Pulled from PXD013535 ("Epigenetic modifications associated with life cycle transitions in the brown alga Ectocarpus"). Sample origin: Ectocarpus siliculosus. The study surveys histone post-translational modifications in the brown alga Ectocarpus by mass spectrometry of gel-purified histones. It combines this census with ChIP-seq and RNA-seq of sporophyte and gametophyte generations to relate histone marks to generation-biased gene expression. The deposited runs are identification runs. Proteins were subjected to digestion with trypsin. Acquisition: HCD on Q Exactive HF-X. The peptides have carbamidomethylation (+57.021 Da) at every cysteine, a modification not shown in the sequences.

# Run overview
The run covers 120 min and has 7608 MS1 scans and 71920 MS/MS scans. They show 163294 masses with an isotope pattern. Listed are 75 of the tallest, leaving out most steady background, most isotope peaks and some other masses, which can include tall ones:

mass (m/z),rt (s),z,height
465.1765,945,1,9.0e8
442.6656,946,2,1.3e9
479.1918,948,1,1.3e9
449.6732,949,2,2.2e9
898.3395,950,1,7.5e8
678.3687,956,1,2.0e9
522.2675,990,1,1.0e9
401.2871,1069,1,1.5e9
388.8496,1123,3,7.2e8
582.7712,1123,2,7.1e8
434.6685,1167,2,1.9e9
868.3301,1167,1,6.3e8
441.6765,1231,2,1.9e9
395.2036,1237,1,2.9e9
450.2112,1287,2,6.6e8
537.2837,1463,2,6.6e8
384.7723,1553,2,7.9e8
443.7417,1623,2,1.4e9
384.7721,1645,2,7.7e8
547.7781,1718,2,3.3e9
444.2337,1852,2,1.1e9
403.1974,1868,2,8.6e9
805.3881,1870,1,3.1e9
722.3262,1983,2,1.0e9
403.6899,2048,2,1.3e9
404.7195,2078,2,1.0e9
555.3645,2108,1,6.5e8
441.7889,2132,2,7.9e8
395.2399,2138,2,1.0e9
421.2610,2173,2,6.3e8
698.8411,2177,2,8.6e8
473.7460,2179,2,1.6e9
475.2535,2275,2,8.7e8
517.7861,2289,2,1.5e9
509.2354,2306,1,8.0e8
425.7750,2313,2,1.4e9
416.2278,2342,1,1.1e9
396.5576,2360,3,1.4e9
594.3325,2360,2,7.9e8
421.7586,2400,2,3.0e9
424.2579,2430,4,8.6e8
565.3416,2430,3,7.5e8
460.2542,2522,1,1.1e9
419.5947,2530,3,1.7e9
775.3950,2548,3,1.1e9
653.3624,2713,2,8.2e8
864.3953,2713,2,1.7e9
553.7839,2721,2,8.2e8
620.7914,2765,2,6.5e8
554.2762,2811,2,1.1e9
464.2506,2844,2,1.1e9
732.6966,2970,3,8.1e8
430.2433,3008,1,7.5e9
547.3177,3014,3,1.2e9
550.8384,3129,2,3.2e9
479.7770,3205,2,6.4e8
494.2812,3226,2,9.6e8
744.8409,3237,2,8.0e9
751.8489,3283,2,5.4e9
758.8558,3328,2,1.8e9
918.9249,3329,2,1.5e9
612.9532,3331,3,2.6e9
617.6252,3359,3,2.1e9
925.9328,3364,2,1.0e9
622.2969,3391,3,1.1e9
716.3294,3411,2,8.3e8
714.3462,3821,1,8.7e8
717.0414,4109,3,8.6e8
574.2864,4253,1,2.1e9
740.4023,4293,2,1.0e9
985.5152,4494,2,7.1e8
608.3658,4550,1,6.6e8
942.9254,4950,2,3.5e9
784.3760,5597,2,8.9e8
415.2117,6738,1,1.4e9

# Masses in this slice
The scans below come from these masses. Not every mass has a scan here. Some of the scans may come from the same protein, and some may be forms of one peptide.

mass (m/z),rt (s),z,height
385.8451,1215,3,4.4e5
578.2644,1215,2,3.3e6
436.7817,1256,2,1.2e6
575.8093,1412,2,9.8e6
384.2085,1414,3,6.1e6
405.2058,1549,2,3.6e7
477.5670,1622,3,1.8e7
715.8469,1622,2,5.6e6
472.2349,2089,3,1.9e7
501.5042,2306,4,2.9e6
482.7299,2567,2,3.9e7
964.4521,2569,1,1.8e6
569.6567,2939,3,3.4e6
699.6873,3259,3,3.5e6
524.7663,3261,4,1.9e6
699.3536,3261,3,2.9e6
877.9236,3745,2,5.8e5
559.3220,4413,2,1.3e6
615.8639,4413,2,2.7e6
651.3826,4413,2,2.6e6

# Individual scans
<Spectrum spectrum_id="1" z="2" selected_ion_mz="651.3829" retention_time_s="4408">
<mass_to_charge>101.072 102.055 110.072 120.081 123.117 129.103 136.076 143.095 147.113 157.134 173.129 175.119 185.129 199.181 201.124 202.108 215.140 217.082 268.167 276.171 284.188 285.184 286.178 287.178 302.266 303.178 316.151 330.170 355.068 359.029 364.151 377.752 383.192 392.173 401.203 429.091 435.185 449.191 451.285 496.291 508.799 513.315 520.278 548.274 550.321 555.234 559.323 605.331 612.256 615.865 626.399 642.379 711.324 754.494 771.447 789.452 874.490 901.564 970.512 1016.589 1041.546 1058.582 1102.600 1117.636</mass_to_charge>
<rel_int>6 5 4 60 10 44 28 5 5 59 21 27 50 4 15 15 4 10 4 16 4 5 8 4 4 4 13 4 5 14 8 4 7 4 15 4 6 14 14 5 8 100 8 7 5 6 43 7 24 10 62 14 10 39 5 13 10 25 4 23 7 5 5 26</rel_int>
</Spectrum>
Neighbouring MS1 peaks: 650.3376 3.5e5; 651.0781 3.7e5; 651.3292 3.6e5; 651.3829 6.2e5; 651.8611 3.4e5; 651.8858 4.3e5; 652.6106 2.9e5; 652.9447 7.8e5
Fragment matches: 513.315 -> y4, 626.399 -> y5, 120.081 -> imm F, 157.134 -> a2, 185.129 -> b2, 559.323 -> y9^2+, 754.494 -> y6, 175.119 -> y1, 1117.636 -> y9, 901.564 -> y7, 1016.589 -> y8, 276.171 -> internal-FK, 401.203 -> b4, 642.379 -> parent-18^2+, 451.285 -> y7^2+, 789.452 -> b7, 615.865 -> y10^2+, 217.082 -> internal-TD, 508.799 -> y8^2+, 286.178 -> b3, 364.151 -> internal-TDF, 520.278 -> a5, 383.192 -> b4-18, 548.274 -> b5, 101.072 -> imm Q, 550.321 -> y9-18^2+, 771.447 -> b7-18, 496.291 -> y4-17, 268.167 -> b3-18, 377.752 -> y6^2+, 303.178 -> y2, 215.140 -> internal-LT
Sequence: ALTDFKLPIQR 99%

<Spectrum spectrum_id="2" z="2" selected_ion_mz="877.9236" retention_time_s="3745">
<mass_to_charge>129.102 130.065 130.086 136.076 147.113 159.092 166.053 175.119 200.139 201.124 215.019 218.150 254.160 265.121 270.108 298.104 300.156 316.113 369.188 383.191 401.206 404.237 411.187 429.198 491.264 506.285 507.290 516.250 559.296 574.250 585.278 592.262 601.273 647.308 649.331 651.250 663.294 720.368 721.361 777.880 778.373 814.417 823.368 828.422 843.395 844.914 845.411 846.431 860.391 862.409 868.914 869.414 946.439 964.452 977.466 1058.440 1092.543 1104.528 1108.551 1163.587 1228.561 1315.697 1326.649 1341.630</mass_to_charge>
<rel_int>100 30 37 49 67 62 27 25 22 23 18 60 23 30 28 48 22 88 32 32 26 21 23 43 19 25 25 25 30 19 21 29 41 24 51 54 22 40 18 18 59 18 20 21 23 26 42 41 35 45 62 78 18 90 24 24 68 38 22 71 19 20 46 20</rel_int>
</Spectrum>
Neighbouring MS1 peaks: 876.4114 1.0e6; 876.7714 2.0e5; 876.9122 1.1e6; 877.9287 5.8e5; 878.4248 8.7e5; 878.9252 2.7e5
Fragment matches: 129.102 -> y1-18, 964.452 -> y8, 316.113 -> b3, 869.414 -> parent-17^2+, 1163.587 -> y10, 1092.543 -> y9, 147.113 -> y1, 159.092 -> imm W, 868.914 -> parent-18^2+, 218.150 -> y2, 778.373 -> y7, 649.331 -> y6, 136.076 -> imm Y, 298.104 -> b3-18, 1326.649 -> y11, 429.198 -> b4, 720.368 -> y12^2+, 130.086 -> y1-17, 592.262 -> b5, 401.206 -> a4, 977.466 -> b8, 411.187 -> b4-18, 201.124 -> y2-17, 200.139 -> y2-18, 663.294 -> b6, 300.156 -> internal-ADL, 491.264 -> y4, 574.250 -> b5-18, 777.880 -> y13^2+, 946.439 -> y8-18
Sequence: EADLYAKWEASSWAK 99%

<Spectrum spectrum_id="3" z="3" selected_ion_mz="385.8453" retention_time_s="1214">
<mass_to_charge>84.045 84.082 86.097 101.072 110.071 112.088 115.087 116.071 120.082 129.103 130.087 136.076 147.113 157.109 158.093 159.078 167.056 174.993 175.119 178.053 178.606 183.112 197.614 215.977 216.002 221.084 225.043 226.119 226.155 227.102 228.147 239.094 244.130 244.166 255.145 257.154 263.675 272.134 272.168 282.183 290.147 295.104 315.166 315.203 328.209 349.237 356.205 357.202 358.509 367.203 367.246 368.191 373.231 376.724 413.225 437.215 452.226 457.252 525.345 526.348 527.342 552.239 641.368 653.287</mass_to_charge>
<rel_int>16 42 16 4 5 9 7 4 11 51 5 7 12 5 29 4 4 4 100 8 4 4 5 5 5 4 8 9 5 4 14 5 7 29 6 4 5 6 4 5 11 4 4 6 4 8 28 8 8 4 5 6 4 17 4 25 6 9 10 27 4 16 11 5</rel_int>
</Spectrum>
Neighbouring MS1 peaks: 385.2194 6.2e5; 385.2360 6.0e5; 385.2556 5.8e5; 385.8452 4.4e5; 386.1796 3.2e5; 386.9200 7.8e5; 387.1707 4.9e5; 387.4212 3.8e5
Fragment matches: 175.119 -> y1, 158.093 -> y1-17, 356.205 -> b3, 437.215 -> y3, 552.239 -> y4, 84.045 -> imm Q-17, 228.147 -> b2, 120.082 -> imm F, 290.147 -> y2, 112.088 -> imm R-17, 272.134 -> y2-18, 653.287 -> y5, 157.109 -> y1-18, 178.606 -> b3^2+, 101.072 -> imm Q, 328.209 -> a3
Sequence: RAQM(+15.99)TDFDR 99%

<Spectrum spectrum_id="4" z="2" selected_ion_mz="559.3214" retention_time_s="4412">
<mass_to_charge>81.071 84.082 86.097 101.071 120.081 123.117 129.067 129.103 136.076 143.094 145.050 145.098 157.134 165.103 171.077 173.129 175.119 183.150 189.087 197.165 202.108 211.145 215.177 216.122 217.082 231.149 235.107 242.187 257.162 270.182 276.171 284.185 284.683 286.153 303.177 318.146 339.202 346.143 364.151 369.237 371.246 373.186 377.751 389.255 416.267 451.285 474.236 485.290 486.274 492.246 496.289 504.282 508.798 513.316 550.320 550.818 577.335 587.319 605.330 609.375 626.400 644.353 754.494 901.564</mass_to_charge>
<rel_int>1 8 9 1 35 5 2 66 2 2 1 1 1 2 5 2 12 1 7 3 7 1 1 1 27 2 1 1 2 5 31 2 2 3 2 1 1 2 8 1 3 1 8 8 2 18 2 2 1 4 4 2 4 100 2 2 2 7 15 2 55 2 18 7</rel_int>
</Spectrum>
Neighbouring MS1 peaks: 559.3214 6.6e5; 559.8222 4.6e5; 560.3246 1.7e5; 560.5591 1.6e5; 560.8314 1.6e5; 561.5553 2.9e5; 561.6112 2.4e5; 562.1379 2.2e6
Compared with scan 1, this peptide measures about 184.12 Da lighter. The two peak together, so the shorter may have broken off the longer in the ion source. The peaks in common include scan 1's y2, y4, y5, y6, y6^2+, y7, y7^2+ and y8^2+. Moved by the same mass: that scan's b4 to 217.082 (b2 here), b5 to 364.151 (b3 here), b7 to 605.330 (b5 here).
Fragment matches: 513.316 -> y4, 626.400 -> y5, 120.081 -> imm F, 276.171 -> internal-FK, 217.082 -> b2, 451.285 -> y7^2+, 754.494 -> y6, 605.330 -> b5, 175.119 -> y1, 86.097 -> imm L/I, 84.082 -> imm K-17, 389.255 -> internal-FKL, 364.151 -> b3, 377.751 -> y6^2+, 901.564 -> y7, 189.087 -> a2, 587.319 -> b5-18, 508.798 -> y8^2+, 496.289 -> y4-17, 492.246 -> b4, 286.153 -> y2-17, 474.236 -> b4-18, 303.177 -> y2, 577.335 -> a5, 346.143 -> b3-18, 609.375 -> y5-17, 550.818 -> parent-18^2+ M+1, 504.282 -> internal-DFKL, 257.162 -> y4^2+, 416.267 -> y3, 550.320 -> parent-18^2+, 339.202 -> internal-PIQ, 242.187 -> internal-KL, 183.150 -> internal-LP-28, 101.071 -> imm Q, 211.145 -> internal-LP, 369.237 -> y6-17^2+
Sequence: TDFKLPIQR 99%

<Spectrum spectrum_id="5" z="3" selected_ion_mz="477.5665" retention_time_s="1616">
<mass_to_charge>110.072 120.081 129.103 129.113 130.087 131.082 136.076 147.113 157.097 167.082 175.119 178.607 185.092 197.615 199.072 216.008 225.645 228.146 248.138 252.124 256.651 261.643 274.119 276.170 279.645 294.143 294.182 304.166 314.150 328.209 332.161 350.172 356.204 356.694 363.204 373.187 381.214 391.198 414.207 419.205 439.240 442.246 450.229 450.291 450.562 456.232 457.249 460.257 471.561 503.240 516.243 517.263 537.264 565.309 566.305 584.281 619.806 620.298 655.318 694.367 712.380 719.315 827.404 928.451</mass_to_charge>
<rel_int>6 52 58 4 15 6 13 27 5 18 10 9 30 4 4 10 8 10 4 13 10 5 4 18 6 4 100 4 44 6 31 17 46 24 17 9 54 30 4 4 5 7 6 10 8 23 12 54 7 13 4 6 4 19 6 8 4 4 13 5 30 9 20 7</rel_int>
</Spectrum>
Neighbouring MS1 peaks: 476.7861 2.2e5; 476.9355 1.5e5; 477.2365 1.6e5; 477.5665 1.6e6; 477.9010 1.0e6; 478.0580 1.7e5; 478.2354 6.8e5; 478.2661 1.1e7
Relative to scan 3, the neutral mass is about 275.16 Da heavier. The peaks in common include that scan's b2, b3 and b3^2+. Shifted by that mass: that scan's y2 to 565.309 (y4 here), y3 to 712.380 (y5 here), y4 to 827.404 (y6 here), y5 to 928.451 (y7 here).
Fragment matches: 294.182 -> y2, 129.103 -> y1-18, 120.081 -> imm F, 356.204 -> b3, 712.380 -> y5, 147.113 -> y1, 356.694 -> y5^2+, 456.232 -> parent-64^3+, 827.404 -> y6, 565.309 -> y4, 276.170 -> y2-18, 130.087 -> y1-17, 503.240 -> b4, 655.318 -> b6-64, 252.124 -> b4^2+, 228.146 -> b2, 719.315 -> b6, 178.607 -> b3^2+, 225.645 -> y3^2+, 471.561 -> parent-18^3+, 928.451 -> y7, 328.209 -> a3, 439.240 -> b4-64, 694.367 -> y5-18, 414.207 -> y6^2+, 419.205 -> internal-FDR, 129.113 -> a1
Sequence: RAQM(+15.99)TDFDRFK 99%

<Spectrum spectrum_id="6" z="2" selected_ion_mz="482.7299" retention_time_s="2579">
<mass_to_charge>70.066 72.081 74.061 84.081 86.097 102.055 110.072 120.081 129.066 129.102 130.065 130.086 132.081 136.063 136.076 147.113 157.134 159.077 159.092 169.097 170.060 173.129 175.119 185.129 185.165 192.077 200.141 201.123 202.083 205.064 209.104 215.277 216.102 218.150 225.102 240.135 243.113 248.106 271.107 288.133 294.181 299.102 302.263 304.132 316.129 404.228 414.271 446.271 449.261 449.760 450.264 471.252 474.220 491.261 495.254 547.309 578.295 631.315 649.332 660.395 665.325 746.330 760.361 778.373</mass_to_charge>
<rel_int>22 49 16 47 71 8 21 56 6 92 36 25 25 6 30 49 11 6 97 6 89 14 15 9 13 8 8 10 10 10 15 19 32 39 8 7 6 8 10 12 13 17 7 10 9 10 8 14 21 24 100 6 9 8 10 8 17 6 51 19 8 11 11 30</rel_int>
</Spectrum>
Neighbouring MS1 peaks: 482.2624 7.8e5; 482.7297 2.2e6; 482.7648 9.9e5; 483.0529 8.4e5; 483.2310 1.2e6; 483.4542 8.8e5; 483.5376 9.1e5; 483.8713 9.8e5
Relative to scan 2, this peptide measures about 790.39 Da lighter. Shared peaks include scan 2's y1, y2, y4, y6 and y7.
Fragment matches: 159.092 -> imm W, 129.102 -> y1-18, 649.332 -> y6, 147.113 -> y1, 84.081 -> imm K-17, 218.150 -> y2, 778.373 -> y7, 130.086 -> y1-17, 578.295 -> y5, 288.133 -> a2, 760.361 -> y7-18, 404.228 -> y3, 201.123 -> y2-17, 474.220 -> parent-17^2+, 316.129 -> b2, 200.141 -> y2-18, 491.261 -> y4, 102.055 -> imm E, 631.315 -> y6-18
Sequence: WEASSWAK 99%

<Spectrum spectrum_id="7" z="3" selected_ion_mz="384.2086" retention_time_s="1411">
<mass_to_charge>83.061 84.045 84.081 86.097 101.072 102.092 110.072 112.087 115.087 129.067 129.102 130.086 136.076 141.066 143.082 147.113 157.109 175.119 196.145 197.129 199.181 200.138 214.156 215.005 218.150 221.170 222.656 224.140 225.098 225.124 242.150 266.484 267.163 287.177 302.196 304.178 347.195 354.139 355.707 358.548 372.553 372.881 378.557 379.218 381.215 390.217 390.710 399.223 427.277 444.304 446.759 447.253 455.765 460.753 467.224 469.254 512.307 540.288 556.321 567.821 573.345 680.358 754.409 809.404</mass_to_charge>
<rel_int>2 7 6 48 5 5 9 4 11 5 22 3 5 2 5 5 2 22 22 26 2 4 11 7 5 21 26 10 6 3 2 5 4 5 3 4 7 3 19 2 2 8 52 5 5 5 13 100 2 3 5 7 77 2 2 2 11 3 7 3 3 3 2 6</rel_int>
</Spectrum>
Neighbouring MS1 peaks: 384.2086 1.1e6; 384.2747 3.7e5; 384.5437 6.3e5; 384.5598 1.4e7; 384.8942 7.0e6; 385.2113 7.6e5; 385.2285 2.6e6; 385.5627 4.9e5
Fragment matches: 86.097 -> imm L/I, 129.102 -> y1-18, 115.087 -> a2, 84.045 -> imm E-18, 84.081 -> imm K-17, 809.404 -> y7, 136.076 -> imm Y, 147.113 -> y1, 218.150 -> y2, 381.215 -> y3, 143.082 -> b2, 200.138 -> y2-18, 680.358 -> y6, 130.086 -> y1-17, 540.288 -> y10^2+, 469.254 -> y8^2+
Sequence: AAAKEADLYAK 90%

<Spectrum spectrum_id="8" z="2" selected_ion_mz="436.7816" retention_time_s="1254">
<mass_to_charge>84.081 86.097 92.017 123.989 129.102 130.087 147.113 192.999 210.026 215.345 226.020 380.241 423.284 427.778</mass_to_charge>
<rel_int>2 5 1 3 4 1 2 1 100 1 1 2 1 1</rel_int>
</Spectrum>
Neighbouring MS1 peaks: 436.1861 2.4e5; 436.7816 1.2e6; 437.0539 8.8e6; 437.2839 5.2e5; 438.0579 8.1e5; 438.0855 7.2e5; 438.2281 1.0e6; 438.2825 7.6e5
Fragment matches: 86.097 -> imm L/I, 129.102 -> y1-18, 147.113 -> y1, 84.081 -> imm K-17, 380.241 -> y8^2+, 427.778 -> parent-18^2+, 130.087 -> y1-17
Sequence: IGTIKAAAK 90%

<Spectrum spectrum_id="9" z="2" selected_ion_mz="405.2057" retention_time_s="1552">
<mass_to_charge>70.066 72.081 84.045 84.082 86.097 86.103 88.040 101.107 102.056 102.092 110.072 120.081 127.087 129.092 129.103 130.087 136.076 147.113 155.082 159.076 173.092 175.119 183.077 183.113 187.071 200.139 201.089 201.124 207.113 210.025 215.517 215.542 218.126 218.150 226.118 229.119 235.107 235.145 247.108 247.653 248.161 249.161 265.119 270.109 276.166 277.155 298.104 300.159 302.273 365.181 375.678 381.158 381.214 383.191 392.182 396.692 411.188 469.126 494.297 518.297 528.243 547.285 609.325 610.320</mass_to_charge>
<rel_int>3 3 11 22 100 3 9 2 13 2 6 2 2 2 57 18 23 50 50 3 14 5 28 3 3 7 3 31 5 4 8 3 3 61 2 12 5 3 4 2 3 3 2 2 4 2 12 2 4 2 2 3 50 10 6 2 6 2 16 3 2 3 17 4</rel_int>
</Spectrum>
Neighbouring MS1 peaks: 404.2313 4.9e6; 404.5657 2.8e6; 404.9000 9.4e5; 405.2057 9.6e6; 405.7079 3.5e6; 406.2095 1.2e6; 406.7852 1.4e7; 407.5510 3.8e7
Relative to scan 7, this peptide measures about 341.21 Da lighter. Shared peaks include that scan's y1, y2 and y3.
Fragment matches: 86.097 -> imm L/I, 218.150 -> y2, 129.103 -> y1-18, 381.214 -> y3, 147.113 -> y1, 201.124 -> y2-17, 183.077 -> b2-18, 136.076 -> imm Y, 84.082 -> imm K-17, 130.087 -> y1-17, 609.325 -> y5, 494.297 -> y4, 173.092 -> a2, 102.056 -> a1, 229.119 -> internal-DL, 298.104 -> b3-18, 84.045 -> imm E-18, 88.040 -> imm D, 200.139 -> y2-18, 392.182 -> internal-DLY, 411.188 -> b4-18, 207.113 -> internal-YA-28, 235.107 -> internal-YA, 201.089 -> b2, 187.071 -> internal-AD, 249.161 -> internal-LY-28, 159.076 -> internal-AD-28, 277.155 -> internal-LY, 247.653 -> y4^2+, 101.107 -> imm K, 396.692 -> parent-17^2+, 300.159 -> internal-ADL
Sequence: EADLYAK 80%; or other 20%

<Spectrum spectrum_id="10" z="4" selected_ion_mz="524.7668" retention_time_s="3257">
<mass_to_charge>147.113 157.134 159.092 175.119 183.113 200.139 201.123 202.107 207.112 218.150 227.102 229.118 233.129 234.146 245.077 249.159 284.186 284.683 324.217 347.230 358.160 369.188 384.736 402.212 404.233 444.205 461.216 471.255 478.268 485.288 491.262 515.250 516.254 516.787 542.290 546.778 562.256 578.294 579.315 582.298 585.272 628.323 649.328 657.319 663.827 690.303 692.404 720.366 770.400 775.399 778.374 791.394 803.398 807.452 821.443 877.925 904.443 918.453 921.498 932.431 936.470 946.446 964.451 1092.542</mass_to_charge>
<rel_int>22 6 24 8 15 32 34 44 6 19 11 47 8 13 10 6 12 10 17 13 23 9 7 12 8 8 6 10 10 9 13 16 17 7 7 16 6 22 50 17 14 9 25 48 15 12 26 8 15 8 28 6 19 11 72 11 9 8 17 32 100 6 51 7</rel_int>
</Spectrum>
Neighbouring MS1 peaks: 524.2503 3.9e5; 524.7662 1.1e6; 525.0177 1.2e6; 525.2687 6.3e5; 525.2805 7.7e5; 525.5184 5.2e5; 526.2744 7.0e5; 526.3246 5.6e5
Compared with scan 2, the neutral mass is about 341.21 Da heavier. Shared peaks include that scan's y1, y2, y4, y6, y7, y8, y9 and y12^2+. Shifted by that mass: scan 2's b3 to 657.319 (b7 here), b4 to 770.400 (b8 here).
Fragment matches: 964.451 -> y8, 657.319 -> b7, 201.123 -> y2-17, 200.139 -> y2-18, 778.374 -> y7, 649.328 -> y6, 159.092 -> imm W, 147.113 -> y1, 578.294 -> y5, 218.150 -> y2, 803.398 -> b15^2+, 582.298 -> y10^2+, 546.778 -> y9^2+, 663.827 -> y11^2+, 770.400 -> b8, 491.262 -> y4, 877.925 -> y15^2+, 471.255 -> b5, 628.323 -> y16^3+, 444.205 -> internal-KEAD, 404.233 -> y3, 720.366 -> y12^2+, 542.290 -> b6, 1092.542 -> y9, 946.446 -> y8-18
Sequence: AAAKEADLYAKWEASSWAK 99%
Probable second peptide in the scan: IDEITMLSK [z=2] - 229.118 -> b2, 234.146 -> y2, 347.230 -> y3, 358.160 -> b3, 478.268 -> y4, 579.315 -> y5, 692.404 -> y6, 821.443 -> y7, 936.470 -> y8

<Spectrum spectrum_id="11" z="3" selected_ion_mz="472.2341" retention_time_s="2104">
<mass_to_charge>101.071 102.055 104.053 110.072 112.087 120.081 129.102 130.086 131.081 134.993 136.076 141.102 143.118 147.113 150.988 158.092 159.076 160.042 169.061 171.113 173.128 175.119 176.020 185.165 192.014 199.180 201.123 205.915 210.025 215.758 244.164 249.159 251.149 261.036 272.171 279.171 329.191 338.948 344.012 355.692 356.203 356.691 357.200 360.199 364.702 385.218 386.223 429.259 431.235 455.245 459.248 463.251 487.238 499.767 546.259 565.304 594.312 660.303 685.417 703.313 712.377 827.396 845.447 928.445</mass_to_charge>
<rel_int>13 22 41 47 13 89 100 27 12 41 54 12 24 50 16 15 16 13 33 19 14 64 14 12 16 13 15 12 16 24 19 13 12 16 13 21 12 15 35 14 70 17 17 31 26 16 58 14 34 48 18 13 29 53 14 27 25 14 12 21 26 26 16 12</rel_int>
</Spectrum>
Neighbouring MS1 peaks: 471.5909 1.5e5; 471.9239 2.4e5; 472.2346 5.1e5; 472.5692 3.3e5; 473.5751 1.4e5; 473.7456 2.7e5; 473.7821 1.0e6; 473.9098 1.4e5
Relative to scan 5, the neutral mass is about 16.00 Da lighter. Shared peaks include scan 5's b3, y1, y4, y5, y5^2+, y6 and y7. Shifted by that mass: scan 5's b4 to 487.238, b6 to 703.313.
Fragment matches: 129.102 -> y1-18, 120.081 -> imm F, 356.203 -> b3, 147.113 -> y1, 104.053 -> imm M, 487.238 -> b4, 130.086 -> y1-17, 565.304 -> y4, 827.396 -> y6, 712.377 -> y5, 703.313 -> b6, 459.248 -> a4, 356.691 -> y5^2+, 101.071 -> imm Q, 112.087 -> imm R-17, 928.445 -> y7
Sequence: RAQMTDFDRFK 99%
Probable second peptide in the scan: LLHFNEGGDAGQR [z=3] - 175.119 -> y1, 360.199 -> y3, 431.235 -> y4, 546.259 -> y5, 660.303 -> y7

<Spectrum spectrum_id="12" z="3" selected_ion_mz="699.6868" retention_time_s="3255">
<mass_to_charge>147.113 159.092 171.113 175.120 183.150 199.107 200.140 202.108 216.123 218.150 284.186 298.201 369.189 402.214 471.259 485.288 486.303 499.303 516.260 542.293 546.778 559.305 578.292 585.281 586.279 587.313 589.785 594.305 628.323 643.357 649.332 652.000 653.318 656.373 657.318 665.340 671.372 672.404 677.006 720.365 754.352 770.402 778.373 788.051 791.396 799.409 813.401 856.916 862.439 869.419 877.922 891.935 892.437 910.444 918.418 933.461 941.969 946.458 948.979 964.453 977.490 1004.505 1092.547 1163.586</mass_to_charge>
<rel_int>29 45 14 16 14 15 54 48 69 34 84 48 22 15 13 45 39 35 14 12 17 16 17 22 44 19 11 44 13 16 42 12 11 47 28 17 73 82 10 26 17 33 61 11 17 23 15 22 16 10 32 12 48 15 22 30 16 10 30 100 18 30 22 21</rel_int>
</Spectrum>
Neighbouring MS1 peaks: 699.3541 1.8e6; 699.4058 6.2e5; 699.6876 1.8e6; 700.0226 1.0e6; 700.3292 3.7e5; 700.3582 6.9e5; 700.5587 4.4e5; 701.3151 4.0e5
Fragment matches: 964.453 -> y8, 778.373 -> y7, 200.140 -> y2-18, 159.092 -> imm W, 649.332 -> y6, 218.150 -> y2, 770.402 -> b8, 877.922 -> y15^2+, 1004.505 -> b10, 933.461 -> b9, 147.113 -> y1, 657.318 -> b7, 720.365 -> y12^2+, 1092.547 -> y9, 1163.586 -> y10, 977.490 -> y17^2+, 578.292 -> y5, 546.778 -> y9^2+, 941.969 -> y16^2+, 813.401 -> y14^2+, 471.259 -> b5, 542.293 -> b6, 652.000 -> y17^3+
Sequence: AAAKEADLYAKWEASSWAK selected as M+1 99%

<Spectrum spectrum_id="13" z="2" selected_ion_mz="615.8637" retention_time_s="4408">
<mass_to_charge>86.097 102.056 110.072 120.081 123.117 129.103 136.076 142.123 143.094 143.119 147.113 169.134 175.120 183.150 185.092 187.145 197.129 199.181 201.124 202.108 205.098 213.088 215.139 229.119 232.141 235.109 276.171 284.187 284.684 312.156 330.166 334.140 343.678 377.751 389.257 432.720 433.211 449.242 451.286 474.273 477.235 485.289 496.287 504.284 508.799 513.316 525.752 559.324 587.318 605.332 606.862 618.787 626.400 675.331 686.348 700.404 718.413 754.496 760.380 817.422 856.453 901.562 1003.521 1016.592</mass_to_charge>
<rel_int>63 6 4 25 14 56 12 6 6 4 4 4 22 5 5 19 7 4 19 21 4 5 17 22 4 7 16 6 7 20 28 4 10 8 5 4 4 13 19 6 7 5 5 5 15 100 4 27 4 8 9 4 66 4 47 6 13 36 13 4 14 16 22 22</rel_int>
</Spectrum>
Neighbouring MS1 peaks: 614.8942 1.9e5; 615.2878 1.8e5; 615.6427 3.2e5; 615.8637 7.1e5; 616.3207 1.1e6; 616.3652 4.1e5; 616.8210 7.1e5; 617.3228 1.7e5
Compared with scan 1, this peptide measures about 71.04 Da lighter. The two peak together, so the shorter may have broken off the longer in the ion source. Shared peaks include scan 1's y5, y6, y6^2+, y7, y7^2+, y8, y8^2+ and y9^2+. Shifted by that mass: scan 1's b3 to 215.139 (b2 here), b4 to 330.166 (b3 here), b5 to 477.235 (b4 here), b7 to 718.413 (b6 here).
Fragment matches: 513.316 -> y4, 626.400 -> y5, 86.097 -> imm L/I, 754.496 -> y6, 330.166 -> b3, 559.324 -> y9^2+, 120.081 -> imm F, 175.120 -> y1, 1016.592 -> y8, 312.156 -> b3-18, 451.286 -> y7^2+, 187.145 -> a2, 215.139 -> b2, 276.171 -> internal-FK, 901.562 -> y7, 508.799 -> y8^2+, 449.242 -> a4, 718.413 -> b6, 606.862 -> parent-18^2+, 605.332 -> b5, 377.751 -> y6^2+, 477.235 -> b4, 197.129 -> b2-18, 700.404 -> b6-18, 496.287 -> y4-17, 389.257 -> internal-FKL, 504.284 -> internal-DFKL, 587.318 -> b5-18
Sequence: LTDFKLPIQR 99%

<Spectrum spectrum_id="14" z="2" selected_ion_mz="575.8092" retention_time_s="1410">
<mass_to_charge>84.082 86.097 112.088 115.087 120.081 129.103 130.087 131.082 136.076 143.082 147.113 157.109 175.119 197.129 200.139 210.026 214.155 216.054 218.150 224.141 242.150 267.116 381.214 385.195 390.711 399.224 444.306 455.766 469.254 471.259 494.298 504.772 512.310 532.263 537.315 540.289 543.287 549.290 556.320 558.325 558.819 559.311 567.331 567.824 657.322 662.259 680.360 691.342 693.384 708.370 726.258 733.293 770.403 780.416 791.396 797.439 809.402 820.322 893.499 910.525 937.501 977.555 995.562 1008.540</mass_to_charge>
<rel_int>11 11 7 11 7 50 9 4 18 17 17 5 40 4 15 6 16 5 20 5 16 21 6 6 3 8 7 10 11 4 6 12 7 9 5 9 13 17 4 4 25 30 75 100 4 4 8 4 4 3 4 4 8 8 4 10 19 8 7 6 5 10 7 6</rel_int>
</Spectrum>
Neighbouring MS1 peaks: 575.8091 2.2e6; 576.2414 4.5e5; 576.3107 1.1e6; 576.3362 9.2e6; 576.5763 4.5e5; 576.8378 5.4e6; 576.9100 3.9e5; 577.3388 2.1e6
Same neutral mass as scan 7, at another charge and at about the same time. Shared peaks include scan 7's b2, y1, y2, y3, y6, y7, y8^2+ and y10^2+.
Fragment matches: 129.103 -> y1-18, 218.150 -> y2, 809.402 -> y7, 136.076 -> imm Y, 147.113 -> y1, 143.082 -> b2, 200.139 -> y2-18, 504.772 -> y9^2+, 115.087 -> a2, 469.254 -> y8^2+, 84.082 -> imm K-17, 86.097 -> imm L/I, 540.289 -> y10^2+, 130.087 -> y1-17, 770.403 -> b8, 680.360 -> y6, 381.214 -> y3, 494.298 -> y4, 1008.540 -> y9, 937.501 -> y8, 791.396 -> y7-18, 657.322 -> b7, 471.259 -> b5
Sequence: AAAKEADLYAK 99%
Probable second peptide in the scan: QLISHEIRR [z=2] - 175.119 -> y1, 242.150 -> b2, 444.306 -> y3, 708.370 -> b6, 797.439 -> y6, 910.525 -> y7, 977.555 -> b8

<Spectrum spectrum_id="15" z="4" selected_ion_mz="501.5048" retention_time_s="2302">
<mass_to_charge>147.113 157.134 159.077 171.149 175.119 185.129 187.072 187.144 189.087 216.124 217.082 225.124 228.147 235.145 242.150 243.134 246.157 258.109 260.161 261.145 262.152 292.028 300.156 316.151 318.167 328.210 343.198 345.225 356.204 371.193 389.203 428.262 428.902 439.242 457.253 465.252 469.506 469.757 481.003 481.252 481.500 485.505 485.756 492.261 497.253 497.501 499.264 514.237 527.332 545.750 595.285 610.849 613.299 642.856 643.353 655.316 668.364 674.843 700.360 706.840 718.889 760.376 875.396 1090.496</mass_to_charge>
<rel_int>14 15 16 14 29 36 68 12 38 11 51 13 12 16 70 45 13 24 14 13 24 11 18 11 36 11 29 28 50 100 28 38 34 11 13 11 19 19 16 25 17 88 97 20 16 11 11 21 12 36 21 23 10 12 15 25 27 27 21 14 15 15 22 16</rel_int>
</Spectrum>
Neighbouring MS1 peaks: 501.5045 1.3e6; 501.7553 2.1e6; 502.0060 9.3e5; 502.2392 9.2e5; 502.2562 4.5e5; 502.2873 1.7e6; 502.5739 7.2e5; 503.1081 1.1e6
Compared with scan 5, this peptide measures about 572.31 Da heavier. Shared peaks include that scan's b2 and b3. Moved by the same mass, divided by the ion's charge: that scan's y6^2+ to 700.360 (y11^2+ here).
Fragment matches: 485.756 -> parent-64^4+ M+1, 485.505 -> parent-64^4+, 356.204 -> b3, 428.262 -> y4-64, 428.902 -> y10^3+, 175.119 -> y1, 345.225 -> y3, 668.364 -> y11-64^2+, 655.316 -> b6-64, 700.360 -> y11^2+, 492.261 -> y4, 497.253 -> parent-17^4+, 706.840 -> b11^2+, 246.157 -> y2, 527.332 -> y5-64, 228.147 -> b2, 497.501 -> parent-17^4+ M+1, 328.210 -> a3, 439.242 -> b4-64
Sequence: RAQM(+15.99)TDFDRFKVM(+15.99)VAR 95%

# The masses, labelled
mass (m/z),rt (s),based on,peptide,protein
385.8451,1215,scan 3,RAQM(+15.99)TDFDR,Large ribosomal subunit protein eL14 domain-containing protein (D7FI71)
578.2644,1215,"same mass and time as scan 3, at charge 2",RAQM(+15.99)TDFDR,Large ribosomal subunit protein eL14 domain-containing protein (D7FI71)
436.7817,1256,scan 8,IGTIKAAAK,Large ribosomal subunit protein eL14 domain-containing protein (D7FI71)
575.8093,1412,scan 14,AAAKEADLYAK,Large ribosomal subunit protein eL14 domain-containing protein (D7FI71)
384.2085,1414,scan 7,AAAKEADLYAK,Large ribosomal subunit protein eL14 domain-containing protein (D7FI71)
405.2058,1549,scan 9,EADLYAK (uncertain),"Large ribosomal subunit protein eL14 domain-containing protein (D7FI71), if the peptide is right"
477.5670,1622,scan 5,RAQM(+15.99)TDFDRFK,Large ribosomal subunit protein eL14 domain-containing protein (D7FI71)
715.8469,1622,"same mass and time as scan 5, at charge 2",RAQM(+15.99)TDFDRFK,Large ribosomal subunit protein eL14 domain-containing protein (D7FI71)
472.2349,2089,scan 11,RAQMTDFDRFK,Large ribosomal subunit protein eL14 domain-containing protein (D7FI71)
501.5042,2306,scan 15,RAQM(+15.99)TDFDRFKVM(+15.99)VAR,Large ribosomal subunit protein eL14 domain-containing protein (D7FI71)
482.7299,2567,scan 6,WEASSWAK,Large ribosomal subunit protein eL14 domain-containing protein (D7FI71)
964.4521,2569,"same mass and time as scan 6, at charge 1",WEASSWAK,Large ribosomal subunit protein eL14 domain-containing protein (D7FI71)
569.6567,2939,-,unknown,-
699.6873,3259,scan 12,AAAKEADLYAKWEASSWAK selected as M+1,Large ribosomal subunit protein eL14 domain-containing protein (D7FI71)
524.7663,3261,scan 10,AAAKEADLYAKWEASSWAK,Large ribosomal subunit protein eL14 domain-containing protein (D7FI71)
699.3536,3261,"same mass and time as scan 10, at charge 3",AAAKEADLYAKWEASSWAK,Large ribosomal subunit protein eL14 domain-containing protein (D7FI71)
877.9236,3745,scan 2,EADLYAKWEASSWAK,Large ribosomal subunit protein eL14 domain-containing protein (D7FI71)
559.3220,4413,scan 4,TDFKLPIQR,Large ribosomal subunit protein eL14 domain-containing protein (D7FI71)
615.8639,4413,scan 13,LTDFKLPIQR,Large ribosomal subunit protein eL14 domain-containing protein (D7FI71)
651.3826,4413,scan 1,ALTDFKLPIQR,Large ribosomal subunit protein eL14 domain-containing protein (D7FI71)

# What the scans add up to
- Scans 1, 2, 3, 4, 5, 6, 7, 8, 10, 11, 12, 13, 14 and 15: 11 peptides of Large ribosomal subunit protein eL14 domain-containing protein (Esi_0118_0023, D7FI71). These scans cover residues 56-66, 70-93 and 101-116 of its 134 residues. Scan 9 may belong here too.